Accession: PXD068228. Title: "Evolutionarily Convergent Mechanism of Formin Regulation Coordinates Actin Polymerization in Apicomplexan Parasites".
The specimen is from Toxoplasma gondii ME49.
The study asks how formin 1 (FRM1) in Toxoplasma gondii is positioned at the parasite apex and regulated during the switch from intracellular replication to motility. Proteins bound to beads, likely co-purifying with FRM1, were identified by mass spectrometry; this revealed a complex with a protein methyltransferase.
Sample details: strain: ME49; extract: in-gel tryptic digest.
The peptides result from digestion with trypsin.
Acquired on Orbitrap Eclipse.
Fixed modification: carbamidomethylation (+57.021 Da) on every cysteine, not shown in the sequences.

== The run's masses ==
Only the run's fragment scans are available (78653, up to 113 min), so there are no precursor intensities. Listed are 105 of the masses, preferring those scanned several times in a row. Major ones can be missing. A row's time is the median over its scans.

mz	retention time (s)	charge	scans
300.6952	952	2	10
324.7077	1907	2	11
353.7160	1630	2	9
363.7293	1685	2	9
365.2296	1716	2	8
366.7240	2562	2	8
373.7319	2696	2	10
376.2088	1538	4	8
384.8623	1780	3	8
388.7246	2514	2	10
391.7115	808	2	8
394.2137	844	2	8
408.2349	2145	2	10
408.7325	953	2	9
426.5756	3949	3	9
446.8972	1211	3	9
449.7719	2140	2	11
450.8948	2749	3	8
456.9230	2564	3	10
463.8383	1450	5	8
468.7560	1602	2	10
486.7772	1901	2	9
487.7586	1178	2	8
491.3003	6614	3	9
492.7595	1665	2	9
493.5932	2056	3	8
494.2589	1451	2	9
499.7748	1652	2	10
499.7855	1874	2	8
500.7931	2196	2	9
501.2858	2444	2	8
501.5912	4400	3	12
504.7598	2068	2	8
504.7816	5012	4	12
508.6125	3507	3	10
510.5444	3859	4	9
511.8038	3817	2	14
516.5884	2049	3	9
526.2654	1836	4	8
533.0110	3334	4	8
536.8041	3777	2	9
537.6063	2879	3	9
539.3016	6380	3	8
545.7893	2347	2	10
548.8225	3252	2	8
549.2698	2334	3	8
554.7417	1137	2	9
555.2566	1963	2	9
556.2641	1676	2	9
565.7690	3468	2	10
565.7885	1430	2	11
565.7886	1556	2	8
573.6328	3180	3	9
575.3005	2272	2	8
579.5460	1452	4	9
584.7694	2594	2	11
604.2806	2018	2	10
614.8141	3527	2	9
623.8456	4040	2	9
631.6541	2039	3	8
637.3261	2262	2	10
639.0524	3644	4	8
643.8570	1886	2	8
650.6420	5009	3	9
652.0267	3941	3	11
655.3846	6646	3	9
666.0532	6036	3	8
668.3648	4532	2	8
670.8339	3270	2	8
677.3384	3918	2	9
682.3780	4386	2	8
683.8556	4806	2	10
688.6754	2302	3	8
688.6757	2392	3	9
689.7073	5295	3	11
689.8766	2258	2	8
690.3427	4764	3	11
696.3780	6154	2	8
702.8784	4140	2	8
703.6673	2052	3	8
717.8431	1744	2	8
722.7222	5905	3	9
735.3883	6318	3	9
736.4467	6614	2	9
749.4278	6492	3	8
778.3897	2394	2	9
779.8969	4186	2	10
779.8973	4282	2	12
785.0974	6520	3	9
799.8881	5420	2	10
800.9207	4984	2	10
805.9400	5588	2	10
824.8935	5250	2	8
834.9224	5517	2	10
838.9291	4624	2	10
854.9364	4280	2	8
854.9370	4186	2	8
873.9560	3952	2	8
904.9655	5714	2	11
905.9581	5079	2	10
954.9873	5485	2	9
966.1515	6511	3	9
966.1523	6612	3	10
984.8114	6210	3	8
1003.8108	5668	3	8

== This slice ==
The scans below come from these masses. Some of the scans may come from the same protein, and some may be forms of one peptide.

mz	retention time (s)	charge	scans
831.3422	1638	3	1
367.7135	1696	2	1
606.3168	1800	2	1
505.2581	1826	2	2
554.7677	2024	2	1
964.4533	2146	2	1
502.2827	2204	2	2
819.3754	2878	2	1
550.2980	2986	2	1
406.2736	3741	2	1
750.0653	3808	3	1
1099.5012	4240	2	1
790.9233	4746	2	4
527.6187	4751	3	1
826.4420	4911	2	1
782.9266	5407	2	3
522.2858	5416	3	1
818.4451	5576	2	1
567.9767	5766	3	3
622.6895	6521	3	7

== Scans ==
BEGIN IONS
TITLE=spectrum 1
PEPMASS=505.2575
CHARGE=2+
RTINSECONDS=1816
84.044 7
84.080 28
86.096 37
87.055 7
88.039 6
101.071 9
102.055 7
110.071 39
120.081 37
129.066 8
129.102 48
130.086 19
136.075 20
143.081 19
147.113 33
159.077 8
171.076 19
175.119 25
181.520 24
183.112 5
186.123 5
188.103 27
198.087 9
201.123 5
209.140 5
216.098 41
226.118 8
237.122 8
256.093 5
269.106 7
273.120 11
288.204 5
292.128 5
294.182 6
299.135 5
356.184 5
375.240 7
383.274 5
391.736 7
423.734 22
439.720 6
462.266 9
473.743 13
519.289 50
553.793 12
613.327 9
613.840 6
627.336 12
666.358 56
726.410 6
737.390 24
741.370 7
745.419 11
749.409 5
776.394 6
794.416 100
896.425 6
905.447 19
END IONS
Fragment matches: 86.10 (L/I immonium) | 87.06 (a1) | 101.07 (int GA-28) | 120.08 (F immonium) | 129.07 (int GA) | 159.08 (int TG) | 175.12 (y1) | 183.11 (int SL-18) | 188.10 (a2) | 198.09 (b2-18) | 201.12 (int SL) | 216.10 (b2) | 256.09 (b3-17) | 273.12 (b3) | 292.13 (int FGS) | 439.72 (y9-17^2+) | 462.27 (y4) | 519.29 (y5) | 666.36 (y6) | 737.39 (y7) | 794.42 (y8)
Putative peptide: NTGAFGSLSR
Chance of being right: 0.99
Runners-up: none close

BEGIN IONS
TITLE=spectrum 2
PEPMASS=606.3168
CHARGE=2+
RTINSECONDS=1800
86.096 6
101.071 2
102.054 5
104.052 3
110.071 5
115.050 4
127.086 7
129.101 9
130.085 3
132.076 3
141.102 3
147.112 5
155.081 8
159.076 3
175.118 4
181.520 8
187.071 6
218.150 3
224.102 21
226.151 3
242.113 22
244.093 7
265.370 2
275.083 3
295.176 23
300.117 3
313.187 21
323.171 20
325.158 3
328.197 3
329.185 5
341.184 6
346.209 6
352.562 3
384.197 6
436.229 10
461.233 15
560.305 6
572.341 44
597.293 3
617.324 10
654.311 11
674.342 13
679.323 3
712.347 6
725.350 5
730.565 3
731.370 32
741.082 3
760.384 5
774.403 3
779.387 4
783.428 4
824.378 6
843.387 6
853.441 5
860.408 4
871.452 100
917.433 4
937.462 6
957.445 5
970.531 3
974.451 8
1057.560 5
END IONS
Fragment matches: 127.09 (a2) | 129.10 (y1-18) | 130.09 (y1-17) | 147.11 (y1) | 155.08 (b2) | 159.08 (int GT) | 218.15 (y2) | 224.10 (b3-18) | 242.11 (b3) | 300.12 (int PSD) | 313.19 (a4) | 323.17 (b4-18) | 329.19 (int GTVA) | 341.18 (b4) | 436.23 (y9^2+) | 572.34 (y6) | 774.40 (y8) | 853.44 (y9-18) | 871.45 (y9) | 970.53 (y10) | 1057.56 (y11)
Putative peptide: GPSVPSDPGTVAK
Chance of being right: 0.99
Runners-up: none close
Looks chimeric with: LGM(+15.99)HSLGMGGEGGGVDQAK (3+), giving 346.21 (y3) | 461.23 (y4) | 560.31 (y5) | 617.32 (y6) | 674.34 (y7) | 712.35 (b7) | 731.37 (y8) | 843.39 (b8) | 860.41 (y9) | 917.43 (y10) | 974.45 (y11)

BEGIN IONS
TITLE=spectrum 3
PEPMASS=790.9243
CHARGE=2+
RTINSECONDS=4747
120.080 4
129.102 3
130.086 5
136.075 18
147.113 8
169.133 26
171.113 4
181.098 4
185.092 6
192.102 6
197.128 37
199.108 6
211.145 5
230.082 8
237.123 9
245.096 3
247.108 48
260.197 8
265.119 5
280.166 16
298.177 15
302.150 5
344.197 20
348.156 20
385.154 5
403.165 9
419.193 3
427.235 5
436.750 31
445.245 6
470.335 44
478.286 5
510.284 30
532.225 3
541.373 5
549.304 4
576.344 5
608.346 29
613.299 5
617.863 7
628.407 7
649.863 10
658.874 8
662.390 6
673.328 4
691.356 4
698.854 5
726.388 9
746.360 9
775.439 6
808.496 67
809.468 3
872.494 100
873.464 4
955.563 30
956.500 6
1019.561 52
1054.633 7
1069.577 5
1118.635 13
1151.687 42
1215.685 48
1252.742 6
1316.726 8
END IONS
Fragment matches: 120.08 (F immonium) | 129.10 (y1-18) | 130.09 (y1-17) | 136.08 (Y immonium) | 147.11 (y1) | 169.13 (int PV-28) | 171.11 (int TP-28) | 181.10 (int TP-18) | 197.13 (int PV) | 199.11 (int TP) | 211.15 (int PL) | 237.12 (a2) | 245.10 (int PM(+15.99)) | 247.11 (b2-18) | 260.20 (y2) | 265.12 (b2) | 280.17 (int TPV-18) | 298.18 (int TPV) | 344.20 (int PVF) | 348.16 (b3-18) | 403.17 (int PM(+15.99)SA) | 436.75 (y8^2+) | 445.25 (int TPVF) | 470.34 (y4) | 478.29 (y9-64^2+) | 510.28 (y9^2+) | 541.37 (y5) | 576.34 (y11-64^2+) | 608.35 (y11^2+) | 613.30 (int PM(+15.99)SAPL) | 628.41 (y6) | 649.86 (y12-18^2+) | 658.87 (y12^2+) | 775.44 (y7) | 808.50 (y8-64) | 872.49 (y8) | 955.56 (y9-64) | 1019.56 (y9) | 1054.63 (y10-64) | 1118.64 (y10) | 1151.69 (y11-64) | 1215.69 (y11) | 1316.73 (y12)
Putative peptide: YTTPVFPM(+15.99)SAPLIK
Chance of being right: 0.99
Runners-up: none close

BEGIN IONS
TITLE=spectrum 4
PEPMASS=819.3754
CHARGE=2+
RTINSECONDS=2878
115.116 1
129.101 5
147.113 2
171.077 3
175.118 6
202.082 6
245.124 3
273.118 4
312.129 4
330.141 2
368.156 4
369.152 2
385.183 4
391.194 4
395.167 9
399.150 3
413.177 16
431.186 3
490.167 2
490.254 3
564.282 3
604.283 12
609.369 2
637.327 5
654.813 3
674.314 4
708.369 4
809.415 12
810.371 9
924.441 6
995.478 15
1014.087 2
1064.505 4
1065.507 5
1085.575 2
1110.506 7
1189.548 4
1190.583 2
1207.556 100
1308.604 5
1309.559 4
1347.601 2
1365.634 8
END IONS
Fragment matches: 175.12 (y1) | 202.08 (b3) | 245.12 (a4) | 273.12 (b4) | 312.13 (b5-18) | 330.14 (b5) | 391.19 (y3) | 399.15 (int PDAD) | 413.18 (b6-18) | 431.19 (b6) | 604.28 (y11^2+) | 637.33 (y5) | 654.81 (y12^2+) | 674.31 (y13-18^2+) | 708.37 (y6) | 809.42 (y7) | 810.37 (precursor-18^2+) | 924.44 (y8) | 995.48 (y9) | 1110.51 (y10) | 1189.55 (y11-18) | 1207.56 (y11) | 1308.60 (y12) | 1347.60 (y13-18) | 1365.63 (y13)
Putative peptide: SGGAGTPDADTAFVTDR
Chance of being right: 0.99
Runners-up: none close

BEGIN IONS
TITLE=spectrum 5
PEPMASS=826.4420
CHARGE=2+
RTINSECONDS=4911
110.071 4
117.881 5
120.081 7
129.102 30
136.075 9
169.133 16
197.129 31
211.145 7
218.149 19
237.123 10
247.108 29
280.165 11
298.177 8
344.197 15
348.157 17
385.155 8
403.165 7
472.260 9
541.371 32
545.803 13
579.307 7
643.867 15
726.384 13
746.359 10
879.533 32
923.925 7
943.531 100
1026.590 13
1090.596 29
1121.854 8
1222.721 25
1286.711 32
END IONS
Compared with scan 3, the neutral mass is about 71.04 Da heavier. Moved by the same mass, divided by the ion's charge: that scan's y1 to 218.15 (y2 here), y4 to 541.37 (y5 here), y8 to 943.53 (y9 here), y8^2+ to 472.26 (y9^2+ here), y9 to 1090.60 (y10 here).
Fragment matches: 120.08 (F immonium) | 136.08 (Y immonium) | 169.13 (int PV-28) | 197.13 (int PV) | 211.15 (int PL) | 218.15 (y2) | 237.12 (a2) | 247.11 (b2-18) | 280.17 (int TPV-18) | 298.18 (int TPV) | 344.20 (int PVF) | 348.16 (b3-18) | 403.17 (int PM(+15.99)SA) | 472.26 (y9^2+) | 541.37 (y5) | 545.80 (y10^2+) | 643.87 (y12^2+) | 879.53 (y9-64) | 943.53 (y9) | 1090.60 (y10) | 1222.72 (y12-64) | 1286.71 (y12)
Putative peptide: YTTPVFPM(+15.99)SAPLIKA
Chance of being right: 0.90
Runners-up: none close

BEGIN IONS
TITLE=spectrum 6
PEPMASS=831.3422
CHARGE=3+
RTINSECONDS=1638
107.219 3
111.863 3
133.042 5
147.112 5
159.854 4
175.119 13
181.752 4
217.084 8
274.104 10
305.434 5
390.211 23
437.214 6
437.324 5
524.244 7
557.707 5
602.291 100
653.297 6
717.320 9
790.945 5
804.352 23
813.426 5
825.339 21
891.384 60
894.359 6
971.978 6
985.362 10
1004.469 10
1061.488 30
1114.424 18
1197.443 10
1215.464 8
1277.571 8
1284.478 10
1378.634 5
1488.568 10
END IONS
Fragment matches: 133.04 (C(cam) immonium) | 175.12 (y1) | 217.08 (int SE) | 274.10 (int SEG) | 390.21 (y3) | 437.21 (b4) | 524.24 (b5) | 557.71 (b10^2+) | 602.29 (y5) | 653.30 (b6) | 717.32 (y6) | 804.35 (y7) | 825.34 (b8) | 891.38 (y8) | 985.36 (b9) | 1004.47 (y9) | 1061.49 (y10) | 1114.42 (b10) | 1197.44 (b11-18) | 1215.46 (b11) | 1277.57 (y12) | 1284.48 (b12-18) | 1378.63 (y13) | 1488.57 (b14)
Putative peptide: LADHSEGDCETSEGLSSDPDSQR
Chance of being right: 0.99
Runners-up: none close

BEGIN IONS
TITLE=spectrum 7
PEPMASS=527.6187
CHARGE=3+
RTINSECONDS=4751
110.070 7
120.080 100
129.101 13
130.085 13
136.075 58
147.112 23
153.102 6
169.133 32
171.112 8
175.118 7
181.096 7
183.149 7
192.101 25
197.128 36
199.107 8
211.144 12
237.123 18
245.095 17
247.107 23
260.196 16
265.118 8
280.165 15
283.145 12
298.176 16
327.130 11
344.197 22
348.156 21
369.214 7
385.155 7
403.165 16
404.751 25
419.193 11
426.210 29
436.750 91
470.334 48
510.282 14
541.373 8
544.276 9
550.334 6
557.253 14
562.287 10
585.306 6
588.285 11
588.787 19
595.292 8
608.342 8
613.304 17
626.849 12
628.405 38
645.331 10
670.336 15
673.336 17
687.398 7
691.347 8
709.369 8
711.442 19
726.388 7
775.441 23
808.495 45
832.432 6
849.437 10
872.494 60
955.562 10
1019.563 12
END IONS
Same neutral mass as scan 3, at another charge and at about the same time. Shared peaks include scan 3's y5, y6, y7, y8, y8^2+, y9, y9^2+ and y11^2+.
Fragment matches: 120.08 (F immonium) | 129.10 (y1-18) | 130.09 (y1-17) | 136.08 (Y immonium) | 147.11 (y1) | 169.13 (int PV-28) | 171.11 (int TP-28) | 181.10 (int TP-18) | 183.15 (int PL-28) | 197.13 (int PV) | 199.11 (int TP) | 211.14 (int PL) | 237.12 (a2) | 245.10 (int PM(+15.99)) | 247.11 (b2-18) | 260.20 (y2) | 265.12 (b2) | 280.17 (int TPV-18) | 298.18 (int TPV) | 344.20 (int PVF) | 348.16 (b3-18) | 369.21 (int SAPL) | 403.17 (int PM(+15.99)SA) | 404.75 (y8-64^2+) | 436.75 (y8^2+) | 470.33 (y4) | 510.28 (y9^2+) | 541.37 (y5) | 544.28 (b5-18) | 562.29 (b5) | 588.29 (int PVFPM(+15.99)) | 608.34 (y11^2+) | 613.30 (int PM(+15.99)SAPL) | 628.41 (y6) | 691.35 (b6-18) | 709.37 (b6) | 711.44 (y7-64) | 775.44 (y7) | 808.50 (y8-64) | 872.49 (y8) | 955.56 (y9-64) | 1019.56 (y9)
Putative peptide: YTTPVFPM(+15.99)SAPLIK
Chance of being right: 0.99
Runners-up: none close

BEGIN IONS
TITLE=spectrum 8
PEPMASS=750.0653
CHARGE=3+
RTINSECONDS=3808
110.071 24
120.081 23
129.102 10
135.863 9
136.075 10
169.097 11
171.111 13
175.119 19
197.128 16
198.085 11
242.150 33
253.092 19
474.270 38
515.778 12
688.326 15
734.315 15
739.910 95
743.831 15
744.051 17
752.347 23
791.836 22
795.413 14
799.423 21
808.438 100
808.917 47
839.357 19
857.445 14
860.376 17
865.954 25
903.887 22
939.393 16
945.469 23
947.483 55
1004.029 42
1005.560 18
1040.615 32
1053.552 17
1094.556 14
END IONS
Fragment matches: 110.07 (H immonium) | 136.08 (Y immonium) | 171.11 (int AV) | 175.12 (y1) | 242.15 (b3) | 253.09 (int DH) | 474.27 (y4) | 739.91 (y13^2+) | 799.42 (y7) | 808.44 (y14^2+) | 857.45 (y15-17^2+) | 865.95 (y15^2+) | 947.48 (y16^2+) | 1004.03 (y17^2+) | 1053.55 (y18^2+)
Putative peptide: AAVLYDHPNAQIRPIDLGER
Chance of being right: 0.90
Runners-up: none close

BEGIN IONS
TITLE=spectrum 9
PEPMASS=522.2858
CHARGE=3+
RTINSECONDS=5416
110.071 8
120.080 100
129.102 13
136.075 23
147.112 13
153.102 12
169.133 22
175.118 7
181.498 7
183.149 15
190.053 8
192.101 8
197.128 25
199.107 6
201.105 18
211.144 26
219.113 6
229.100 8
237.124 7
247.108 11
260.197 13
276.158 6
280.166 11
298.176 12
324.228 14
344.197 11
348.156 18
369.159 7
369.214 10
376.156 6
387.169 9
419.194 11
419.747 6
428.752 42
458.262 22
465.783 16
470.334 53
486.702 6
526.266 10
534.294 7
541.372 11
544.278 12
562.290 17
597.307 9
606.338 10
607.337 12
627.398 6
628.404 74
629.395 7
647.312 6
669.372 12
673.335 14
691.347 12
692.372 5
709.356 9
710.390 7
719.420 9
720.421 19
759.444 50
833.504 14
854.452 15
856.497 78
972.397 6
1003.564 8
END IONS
Against scan 3, this peptide measures about 16.00 Da lighter. Recurring here: scan 3's y1, y2, y4, y5 and y6. Shifted by that mass, divided by the ion's charge: scan 3's y7 to 759.44, y8 to 856.50, y8^2+ to 428.75, y9 to 1003.56.
Fragment matches: 120.08 (F immonium) | 129.10 (y1-18) | 136.08 (Y immonium) | 147.11 (y1) | 169.13 (int PV-28) | 183.15 (int PL-28) | 197.13 (int PV) | 199.11 (int TP) | 201.11 (int PM-28) | 211.14 (int PL) | 229.10 (int PM) | 237.12 (a2) | 247.11 (b2-18) | 260.20 (y2) | 280.17 (int TPV-18) | 298.18 (int TPV) | 324.23 (int PLI) | 344.20 (int PVF) | 348.16 (b3-18) | 369.21 (int SAPL) | 387.17 (int PMSA) | 419.75 (y8-18^2+) | 428.75 (y8^2+) | 470.33 (y4) | 534.29 (a5) | 541.37 (y5) | 544.28 (b5-18) | 562.29 (b5) | 597.31 (int PMSAPL) | 628.40 (y6) | 691.35 (b6-18) | 709.36 (b6) | 759.44 (y7) | 856.50 (y8) | 1003.56 (y9)
Putative peptide: YTTPVFPMSAPLIK
Chance of being right: 0.99
Runners-up: none close

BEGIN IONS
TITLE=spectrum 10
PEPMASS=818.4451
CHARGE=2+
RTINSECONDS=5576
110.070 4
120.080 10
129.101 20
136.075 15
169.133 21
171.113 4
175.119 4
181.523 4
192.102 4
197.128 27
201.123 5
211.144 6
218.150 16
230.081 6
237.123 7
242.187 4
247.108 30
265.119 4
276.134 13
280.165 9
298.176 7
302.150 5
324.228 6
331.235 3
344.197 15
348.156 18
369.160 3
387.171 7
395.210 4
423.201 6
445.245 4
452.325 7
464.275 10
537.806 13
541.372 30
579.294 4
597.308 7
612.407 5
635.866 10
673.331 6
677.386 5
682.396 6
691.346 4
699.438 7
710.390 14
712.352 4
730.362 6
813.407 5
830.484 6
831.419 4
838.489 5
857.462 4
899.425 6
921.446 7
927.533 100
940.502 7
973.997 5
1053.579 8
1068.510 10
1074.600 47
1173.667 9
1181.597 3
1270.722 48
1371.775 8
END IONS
Relative to scan 5, this peptide measures about 15.99 Da lighter. Recurring here: that scan's y2 and y5. Moved by the same mass, divided by the ion's charge: that scan's y9 to 927.53, y9^2+ to 464.28, y10 to 1074.60, y10^2+ to 537.81, y12 to 1270.72.
Fragment matches: 120.08 (F immonium) | 136.08 (Y immonium) | 169.13 (int PV-28) | 197.13 (int PV) | 201.12 (y2-17) | 211.14 (int PL) | 218.15 (y2) | 237.12 (a2) | 242.19 (int IK) | 247.11 (b2-18) | 265.12 (b2) | 280.17 (int TPV-18) | 298.18 (int TPV) | 324.23 (int PLI) | 331.24 (y3) | 344.20 (int PVF) | 348.16 (b3-18) | 387.17 (int PMSA) | 445.25 (int TPVF) | 452.33 (int PLIK) | 464.28 (y9^2+) | 537.81 (y10^2+) | 541.37 (y5) | 597.31 (int PMSAPL) | 612.41 (y6) | 635.87 (y12^2+) | 677.39 (y13-18^2+) | 691.35 (b6-18) | 699.44 (y7) | 830.48 (y8) | 927.53 (y9) | 1074.60 (y10) | 1173.67 (y11) | 1270.72 (y12) | 1371.78 (y13)
Putative peptide: YTTPVFPMSAPLIKA
Chance of being right: 0.99
Runners-up: none close

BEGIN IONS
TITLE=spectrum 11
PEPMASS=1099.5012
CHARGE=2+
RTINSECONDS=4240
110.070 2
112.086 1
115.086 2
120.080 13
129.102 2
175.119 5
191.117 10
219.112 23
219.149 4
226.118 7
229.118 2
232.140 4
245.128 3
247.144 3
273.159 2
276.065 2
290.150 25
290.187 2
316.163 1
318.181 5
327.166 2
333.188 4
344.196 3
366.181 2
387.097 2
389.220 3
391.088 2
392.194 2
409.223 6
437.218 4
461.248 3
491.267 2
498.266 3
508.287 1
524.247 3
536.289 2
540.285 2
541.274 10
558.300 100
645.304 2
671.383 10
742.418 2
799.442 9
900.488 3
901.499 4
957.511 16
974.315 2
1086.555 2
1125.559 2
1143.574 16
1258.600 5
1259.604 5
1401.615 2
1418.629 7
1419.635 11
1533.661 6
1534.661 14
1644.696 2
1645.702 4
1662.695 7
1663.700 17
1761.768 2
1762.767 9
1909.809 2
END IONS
Fragment matches: 112.09 (R-17 immonium) | 120.08 (F immonium) | 175.12 (y1) | 191.12 (a2) | 219.11 (b2) | 219.15 (int FV-28) | 226.12 (int PQ) | 229.12 (int VE) | 232.14 (y2) | 247.14 (int FV) | 276.07 (int DC) | 290.15 (b3) | 316.16 (y3-17) | 318.18 (int AFV) | 327.17 (int PQT) | 333.19 (y3) | 389.22 (int AAFV) | 391.09 (int DCD) | 409.22 (a4) | 437.22 (b4) | 461.25 (y4) | 508.29 (a5) | 536.29 (b5) | 540.29 (y5-18) | 541.27 (y5-17) | 558.30 (y5) | 671.38 (y6) | 742.42 (y7) | 799.44 (y8) | 900.49 (y9) | 957.51 (y10) | 1086.56 (y11) | 1125.56 (y12-18) | 1143.57 (y12) | 1258.60 (y13) | 1259.60 (y13 isotope) | 1401.62 (y14-17) | 1418.63 (y14) | 1419.64 (y14 isotope) | 1533.66 (y15) | 1644.70 (y16-18) | 1662.70 (y16) | 1761.77 (y17)
Putative peptide: FAAFVEDCDGEGTGAIPQTGR
Chance of being right: 0.90
Runners-up: none close

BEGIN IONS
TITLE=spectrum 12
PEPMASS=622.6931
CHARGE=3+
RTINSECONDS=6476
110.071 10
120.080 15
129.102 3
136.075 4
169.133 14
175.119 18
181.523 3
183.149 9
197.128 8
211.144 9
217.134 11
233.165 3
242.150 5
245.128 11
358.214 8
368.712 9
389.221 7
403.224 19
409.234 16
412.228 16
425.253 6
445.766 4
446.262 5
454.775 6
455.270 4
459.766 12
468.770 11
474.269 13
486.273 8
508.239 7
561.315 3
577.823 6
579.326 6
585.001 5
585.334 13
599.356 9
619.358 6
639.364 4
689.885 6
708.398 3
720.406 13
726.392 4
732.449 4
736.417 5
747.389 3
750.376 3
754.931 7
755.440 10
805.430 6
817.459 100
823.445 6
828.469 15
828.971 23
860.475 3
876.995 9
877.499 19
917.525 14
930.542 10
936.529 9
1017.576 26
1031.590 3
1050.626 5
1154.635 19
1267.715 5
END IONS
Fragment matches: 110.07 (H immonium) | 120.08 (F immonium) | 169.13 (int PV-28) | 175.12 (y1) | 183.15 (a2) | 197.13 (int PV) | 211.14 (b2) | 217.13 (int PF-28) | 242.15 (int LQ) | 245.13 (int PF) | 358.21 (b3) | 389.22 (int FLQ) | 409.23 (y7^2+) | 425.25 (b7^2+) | 459.77 (b8-18^2+) | 468.77 (b8^2+) | 474.27 (y4) | 486.27 (int PFLQ) | 577.82 (y10^2+) | 585.00 (y15^3+) | 599.36 (b5) | 689.89 (y12-17^2+) | 720.41 (y6) | 736.42 (int PFLQIH) | 754.93 (y13^2+) | 817.46 (y7) | 828.47 (y14^2+) | 828.97 (y14^2+ isotope) | 877.00 (y15^2+) | 930.54 (y8) | 936.53 (b8) | 1017.58 (y9) | 1154.64 (y10) | 1267.72 (y11)
Putative peptide: LPFLQIHSLPVFALDR
Chance of being right: 0.99
Runners-up: none close

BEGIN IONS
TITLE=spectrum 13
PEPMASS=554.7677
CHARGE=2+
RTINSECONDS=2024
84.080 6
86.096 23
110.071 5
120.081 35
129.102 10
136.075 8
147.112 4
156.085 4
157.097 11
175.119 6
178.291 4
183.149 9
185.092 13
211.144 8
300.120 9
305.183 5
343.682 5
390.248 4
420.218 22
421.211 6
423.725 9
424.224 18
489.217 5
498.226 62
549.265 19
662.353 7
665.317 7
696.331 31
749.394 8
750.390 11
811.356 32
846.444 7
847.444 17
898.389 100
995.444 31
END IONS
Fragment matches: 86.10 (L/I immonium) | 120.08 (F immonium) | 157.10 (int PS-28) | 175.12 (y1) | 183.15 (a2) | 185.09 (int PS) | 211.14 (b2) | 300.12 (int PSD) | 420.22 (y4) | 489.22 (y9-18^2+) | 498.23 (y9^2+) | 549.27 (y5) | 696.33 (y6) | 811.36 (y7) | 898.39 (y8) | 995.44 (y9)
Putative peptide: LPSDFESASR
Chance of being right: 0.99
Runners-up: none close

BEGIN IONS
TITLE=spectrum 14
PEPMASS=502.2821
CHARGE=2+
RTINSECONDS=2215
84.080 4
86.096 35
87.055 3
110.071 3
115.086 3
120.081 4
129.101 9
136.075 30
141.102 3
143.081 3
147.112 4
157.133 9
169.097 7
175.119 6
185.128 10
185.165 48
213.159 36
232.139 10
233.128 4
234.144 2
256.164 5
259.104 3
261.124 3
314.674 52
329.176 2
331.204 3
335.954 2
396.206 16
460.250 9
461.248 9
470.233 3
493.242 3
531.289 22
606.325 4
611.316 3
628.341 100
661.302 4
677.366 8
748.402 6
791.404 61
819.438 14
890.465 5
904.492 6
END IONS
Fragment matches: 84.08 (K-17 immonium) | 86.10 (L/I immonium) | 129.10 (y1-18) | 147.11 (y1) | 157.13 (a2) | 185.13 (b2) | 234.14 (y2) | 256.16 (b3) | 493.24 (y4) | 606.33 (y5) | 677.37 (y6) | 748.40 (y7) | 819.44 (y8) | 890.47 (y9)
Putative peptide: LAAAALCVSK
Chance of being right: 0.99
Runners-up: none close

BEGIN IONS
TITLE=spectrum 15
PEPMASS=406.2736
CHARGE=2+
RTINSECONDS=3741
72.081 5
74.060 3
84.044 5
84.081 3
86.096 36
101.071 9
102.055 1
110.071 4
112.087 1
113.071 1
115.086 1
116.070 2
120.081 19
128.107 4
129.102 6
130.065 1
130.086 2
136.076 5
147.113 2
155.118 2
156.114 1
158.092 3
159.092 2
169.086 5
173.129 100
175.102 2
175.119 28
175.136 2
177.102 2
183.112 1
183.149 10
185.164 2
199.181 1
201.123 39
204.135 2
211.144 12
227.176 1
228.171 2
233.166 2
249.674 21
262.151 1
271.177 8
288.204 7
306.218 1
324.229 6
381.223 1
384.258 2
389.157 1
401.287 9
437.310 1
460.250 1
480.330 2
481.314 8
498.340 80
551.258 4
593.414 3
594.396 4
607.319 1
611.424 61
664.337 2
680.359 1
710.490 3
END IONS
Fragment matches: 72.08 (V immonium) | 74.06 (a1) | 86.10 (L/I immonium) | 112.09 (R-17 immonium) | 158.09 (y1-17) | 173.13 (a2) | 175.12 (y1) | 183.11 (b2-18) | 183.15 (int LP-28) | 199.18 (int IL-28) | 201.12 (b2) | 211.14 (int LP) | 227.18 (int IL) | 249.67 (y4^2+) | 271.18 (y2-17) | 288.20 (y2) | 306.22 (y5^2+) | 324.23 (int LPI) | 384.26 (y3-17) | 401.29 (y3) | 437.31 (int LPIL) | 480.33 (y4-18) | 481.31 (y4-17) | 498.34 (y4) | 594.40 (y5-17) | 611.42 (y5) | 710.49 (y6)
Putative peptide: TVLPILR
Chance of being right: 0.98
Runners-up: none close

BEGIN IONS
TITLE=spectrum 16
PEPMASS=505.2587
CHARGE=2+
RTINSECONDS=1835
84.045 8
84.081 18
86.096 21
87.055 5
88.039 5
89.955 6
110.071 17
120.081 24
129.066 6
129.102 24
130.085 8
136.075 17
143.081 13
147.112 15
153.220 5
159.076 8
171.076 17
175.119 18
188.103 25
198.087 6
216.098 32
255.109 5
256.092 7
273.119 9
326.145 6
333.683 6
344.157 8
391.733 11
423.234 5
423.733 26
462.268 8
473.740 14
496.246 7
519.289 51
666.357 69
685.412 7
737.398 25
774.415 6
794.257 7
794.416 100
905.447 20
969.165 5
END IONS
Same precursor as scan 1 and at about the same time. Recurring here: scan 1's b2, b3, y1, y4, y5, y6, y7 and y8.
Fragment matches: 86.10 (L/I immonium) | 87.06 (a1) | 120.08 (F immonium) | 129.07 (int GA) | 159.08 (int TG) | 175.12 (y1) | 188.10 (a2) | 198.09 (b2-18) | 216.10 (b2) | 255.11 (b3-18) | 256.09 (b3-17) | 273.12 (b3) | 326.15 (b4-18) | 333.68 (y6^2+) | 344.16 (b4) | 462.27 (y4) | 519.29 (y5) | 666.36 (y6) | 737.40 (y7) | 794.42 (y8)
Putative peptide: NTGAFGSLSR
Chance of being right: 0.99
Runners-up: none close

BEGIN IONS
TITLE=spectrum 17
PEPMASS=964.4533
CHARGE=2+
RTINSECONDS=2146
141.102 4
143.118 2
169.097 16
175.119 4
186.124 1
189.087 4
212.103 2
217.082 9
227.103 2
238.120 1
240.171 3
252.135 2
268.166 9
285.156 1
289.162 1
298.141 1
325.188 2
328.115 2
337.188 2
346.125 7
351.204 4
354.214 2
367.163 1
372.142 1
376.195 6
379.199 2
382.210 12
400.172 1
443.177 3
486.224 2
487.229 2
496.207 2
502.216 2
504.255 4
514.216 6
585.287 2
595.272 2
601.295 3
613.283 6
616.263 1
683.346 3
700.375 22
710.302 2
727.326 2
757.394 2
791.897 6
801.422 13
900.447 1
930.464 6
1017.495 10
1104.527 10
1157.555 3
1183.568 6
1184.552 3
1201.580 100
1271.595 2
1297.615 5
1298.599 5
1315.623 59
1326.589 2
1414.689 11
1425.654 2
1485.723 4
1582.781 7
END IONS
Fragment matches: 141.10 (int PA-28) | 169.10 (int PA) | 175.12 (y1) | 189.09 (a2) | 212.10 (int NP) | 217.08 (b2) | 227.10 (int EP) | 268.17 (int PAV) | 285.16 (int AVN) | 298.14 (int EPA) | 325.19 (int PVQ) | 328.12 (b3-18) | 346.13 (b3) | 376.20 (y4) | 382.21 (int PAVN) | 443.18 (b4) | 487.23 (y5-17) | 496.21 (b5-18) | 502.22 (int PSSET) | 504.26 (y5) | 514.22 (b5) | 585.29 (a6) | 595.27 (b6-18) | 601.30 (y12^2+) | 613.28 (b6) | 683.35 (y7-17) | 700.38 (y7) | 710.30 (b7-17) | 727.33 (b7) | 791.90 (y16^2+) | 801.42 (y8) | 930.46 (y9) | 1017.50 (y10) | 1104.53 (y11) | 1183.57 (y12-18) | 1184.55 (y12-17) | 1201.58 (y12) | 1297.62 (y13-18) | 1298.60 (y13-17) | 1315.62 (y13) | 1414.69 (y14) | 1485.72 (y15) | 1582.78 (y16)
Putative peptide: SEEPAVNPSSETPVQGGSR
Chance of being right: 0.99
Runners-up: none close

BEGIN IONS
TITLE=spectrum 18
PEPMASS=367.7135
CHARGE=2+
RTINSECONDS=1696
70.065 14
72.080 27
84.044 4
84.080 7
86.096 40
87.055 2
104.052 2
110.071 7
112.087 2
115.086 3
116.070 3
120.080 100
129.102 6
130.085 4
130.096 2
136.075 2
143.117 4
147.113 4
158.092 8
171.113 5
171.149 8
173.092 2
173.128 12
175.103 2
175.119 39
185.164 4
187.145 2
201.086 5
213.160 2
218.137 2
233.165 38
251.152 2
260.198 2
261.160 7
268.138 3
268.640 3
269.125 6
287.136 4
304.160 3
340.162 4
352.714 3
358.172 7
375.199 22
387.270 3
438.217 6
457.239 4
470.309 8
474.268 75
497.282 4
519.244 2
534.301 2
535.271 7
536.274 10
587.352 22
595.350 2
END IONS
Fragment matches: 72.08 (V immonium) | 84.08 (K-17 immonium) | 86.10 (L/I immonium) | 120.08 (F immonium) | 129.10 (y1-18) | 130.09 (y1-17) | 143.12 (int LG-28) | 147.11 (y1) | 171.11 (int LG) | 261.16 (y3) | 375.20 (b4) | 474.27 (b5)
Putative peptide: GFLGVGGK
Chance of being right: 0.50
Runners-up: none close

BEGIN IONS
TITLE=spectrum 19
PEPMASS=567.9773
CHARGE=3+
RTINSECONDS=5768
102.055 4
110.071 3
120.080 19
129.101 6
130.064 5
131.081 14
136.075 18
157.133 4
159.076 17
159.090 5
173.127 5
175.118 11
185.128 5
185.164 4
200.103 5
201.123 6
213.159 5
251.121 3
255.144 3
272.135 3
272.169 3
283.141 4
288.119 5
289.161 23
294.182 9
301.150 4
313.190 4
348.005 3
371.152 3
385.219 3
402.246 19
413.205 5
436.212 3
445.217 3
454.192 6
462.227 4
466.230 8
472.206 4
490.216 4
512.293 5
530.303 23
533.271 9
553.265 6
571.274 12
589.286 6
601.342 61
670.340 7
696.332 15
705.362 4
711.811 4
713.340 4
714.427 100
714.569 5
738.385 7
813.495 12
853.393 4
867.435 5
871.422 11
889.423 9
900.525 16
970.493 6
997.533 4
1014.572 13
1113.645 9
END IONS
Fragment matches: 102.06 (E immonium) | 131.08 (a2) | 157.13 (int LA-28) | 159.08 (b2) | 173.13 (int TV-28) | 175.12 (y1) | 185.13 (int LA) | 185.16 (int VL-28) | 200.10 (int AQ) | 201.12 (int TV) | 213.16 (int VL) | 272.14 (y3-17) | 283.14 (int VNS-18) | 288.12 (b3) | 289.16 (y3) | 301.15 (int VNS) | 371.15 (b4-18) | 385.22 (y4-17) | 402.25 (y4) | 472.21 (b5-18) | 490.22 (b5) | 530.30 (y5) | 571.27 (b6-18) | 589.29 (b6) | 601.34 (y6) | 670.34 (b7-18) | 714.43 (y7) | 813.50 (y8) | 871.42 (b9-18) | 889.42 (b9) | 900.53 (y9) | 970.49 (b10-18) | 997.53 (y10-17) | 1014.57 (y10) | 1113.65 (y11)
Putative peptide: SAETTVVNSVLAQLGGR
Chance of being right: 0.99
Runners-up: none close

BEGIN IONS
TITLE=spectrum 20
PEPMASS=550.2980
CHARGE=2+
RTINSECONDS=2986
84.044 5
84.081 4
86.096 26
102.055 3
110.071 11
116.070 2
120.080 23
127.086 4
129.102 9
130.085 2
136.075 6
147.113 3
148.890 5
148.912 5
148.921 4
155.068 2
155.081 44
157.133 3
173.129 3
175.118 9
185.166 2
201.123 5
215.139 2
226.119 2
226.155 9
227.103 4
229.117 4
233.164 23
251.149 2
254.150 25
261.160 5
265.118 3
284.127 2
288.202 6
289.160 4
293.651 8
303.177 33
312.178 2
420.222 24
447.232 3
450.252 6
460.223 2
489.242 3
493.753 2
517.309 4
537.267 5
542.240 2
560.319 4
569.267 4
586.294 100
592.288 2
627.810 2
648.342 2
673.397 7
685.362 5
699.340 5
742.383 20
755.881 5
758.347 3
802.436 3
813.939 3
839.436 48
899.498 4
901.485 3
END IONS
Fragment matches: 84.04 (Q-17 immonium) | 86.10 (L/I immonium) | 120.08 (F immonium) | 127.09 (int PG-28) | 155.08 (int PG) | 175.12 (y1) | 233.16 (a2) | 254.15 (int PGV) | 261.16 (b2) | 293.65 (y5^2+) | 303.18 (y2) | 420.22 (y8^2+) | 489.24 (y4) | 493.75 (y9^2+) | 537.27 (int PGVPAD) | 569.27 (y5-17) | 586.29 (y5) | 685.36 (y6) | 742.38 (y7) | 839.44 (y8)
Putative peptide: LFPGVPADQR
Chance of being right: 0.99
Runners-up: none close

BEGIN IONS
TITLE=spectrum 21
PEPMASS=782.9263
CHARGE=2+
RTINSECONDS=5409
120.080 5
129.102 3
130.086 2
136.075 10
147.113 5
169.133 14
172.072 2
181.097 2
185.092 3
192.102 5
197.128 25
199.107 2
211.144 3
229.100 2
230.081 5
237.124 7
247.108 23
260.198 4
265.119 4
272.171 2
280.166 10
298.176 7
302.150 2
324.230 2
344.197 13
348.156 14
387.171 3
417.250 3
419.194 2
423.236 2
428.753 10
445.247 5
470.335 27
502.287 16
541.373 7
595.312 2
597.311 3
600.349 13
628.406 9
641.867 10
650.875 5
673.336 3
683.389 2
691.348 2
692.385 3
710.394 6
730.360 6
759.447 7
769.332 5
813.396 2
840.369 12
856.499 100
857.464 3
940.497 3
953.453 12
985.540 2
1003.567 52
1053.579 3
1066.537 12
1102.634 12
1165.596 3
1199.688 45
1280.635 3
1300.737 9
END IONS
Same neutral mass as scan 9, at another charge and at about the same time. Shared peaks include scan 9's y2, y4, y5, y6, y7, y8, y8^2+ and y9.
Fragment matches: 120.08 (F immonium) | 129.10 (y1-18) | 130.09 (y1-17) | 136.08 (Y immonium) | 147.11 (y1) | 169.13 (int PV-28) | 181.10 (int TP-18) | 197.13 (int PV) | 199.11 (int TP) | 211.14 (int PL) | 229.10 (int PM) | 237.12 (a2) | 247.11 (b2-18) | 260.20 (y2) | 265.12 (b2) | 280.17 (int TPV-18) | 298.18 (int TPV) | 324.23 (int PLI) | 344.20 (int PVF) | 348.16 (b3-18) | 387.17 (int PMSA) | 428.75 (y8^2+) | 445.25 (int TPVF) | 470.34 (y4) | 502.29 (y9^2+) | 541.37 (y5) | 597.31 (int PMSAPL) | 600.35 (y11^2+) | 628.41 (y6) | 641.87 (y12-18^2+) | 650.88 (y12^2+) | 691.35 (b6-18) | 692.39 (y13-18^2+) | 759.45 (y7) | 856.50 (y8) | 1003.57 (y9) | 1102.63 (y10) | 1199.69 (y11) | 1300.74 (y12)
Putative peptide: YTTPVFPMSAPLIK
Chance of being right: 0.99
Runners-up: none close

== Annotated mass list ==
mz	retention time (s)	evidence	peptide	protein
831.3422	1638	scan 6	LADHSEGDCETSEGLSSDPDSQR	Chitobiosyldiphosphodolichol beta-mannosyltransferase (S8GB19)
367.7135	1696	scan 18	GFLGVGGK (uncertain)	C6H2-type domain-containing protein (A0A125YZN7), if the peptide is right
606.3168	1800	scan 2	GPSVPSDPGTVAK	C6H2-type domain-containing protein (A0A125YZN7)
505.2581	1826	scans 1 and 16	NTGAFGSLSR	C6H2-type domain-containing protein (A0A125YZN7)
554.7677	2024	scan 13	LPSDFESASR	Chitobiosyldiphosphodolichol beta-mannosyltransferase (S8GB19)
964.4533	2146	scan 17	SEEPAVNPSSETPVQGGSR	Chitobiosyldiphosphodolichol beta-mannosyltransferase (S8GB19)
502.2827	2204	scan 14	LAAAALCVSK	Chitobiosyldiphosphodolichol beta-mannosyltransferase (S8GB19)
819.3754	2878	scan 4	SGGAGTPDADTAFVTDR	C6H2-type domain-containing protein (A0A125YZN7)
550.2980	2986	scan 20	LFPGVPADQR	Chitobiosyldiphosphodolichol beta-mannosyltransferase (S8GB19)
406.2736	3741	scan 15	TVLPILR	Chitobiosyldiphosphodolichol beta-mannosyltransferase (S8GB19)
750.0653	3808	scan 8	AAVLYDHPNAQIRPIDLGER	Chitobiosyldiphosphodolichol beta-mannosyltransferase (S8GB19)
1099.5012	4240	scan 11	FAAFVEDCDGEGTGAIPQTGR	Chitobiosyldiphosphodolichol beta-mannosyltransferase (S8GB19)
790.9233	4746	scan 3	YTTPVFPM(+15.99)SAPLIK	RON2
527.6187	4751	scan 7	YTTPVFPM(+15.99)SAPLIK	RON2
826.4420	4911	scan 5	YTTPVFPM(+15.99)SAPLIKA	RON2
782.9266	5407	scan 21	YTTPVFPMSAPLIK	RON2
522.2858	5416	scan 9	YTTPVFPMSAPLIK	RON2
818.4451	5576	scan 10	YTTPVFPMSAPLIKA	RON2
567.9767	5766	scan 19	SAETTVVNSVLAQLGGR	C6H2-type domain-containing protein (A0A125YZN7)
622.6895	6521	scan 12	LPFLQIHSLPVFALDR	Chitobiosyldiphosphodolichol beta-mannosyltransferase (S8GB19)

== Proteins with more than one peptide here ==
- Scans 1, 2, 4, 16 and 19: 4 peptides of C6H2-type domain-containing protein (TGME49_294220, A0A125YZN7). These scans cover residues 150-162, 227-236, 297-313 and 482-498 of its 603 residues. Scan 18 may belong here too.
- Scans 3, 5, 7, 9, 10 and 21: 2 peptides of Rhoptry neck protein 2 (RON2, B6KV60). These scans cover residues 1465-1479 of its 1479 residues.
- Scans 6, 8, 11, 12, 13, 14, 15, 17 and 20: 9 peptides of Chitobiosyldiphosphodolichol beta-mannosyltransferase (TGME49_230590, S8GB19). These scans cover residues 215-230, 366-375, 389-408, 418-427, 467-510, 514-523, 588-606 and 917-923 of its 931 residues.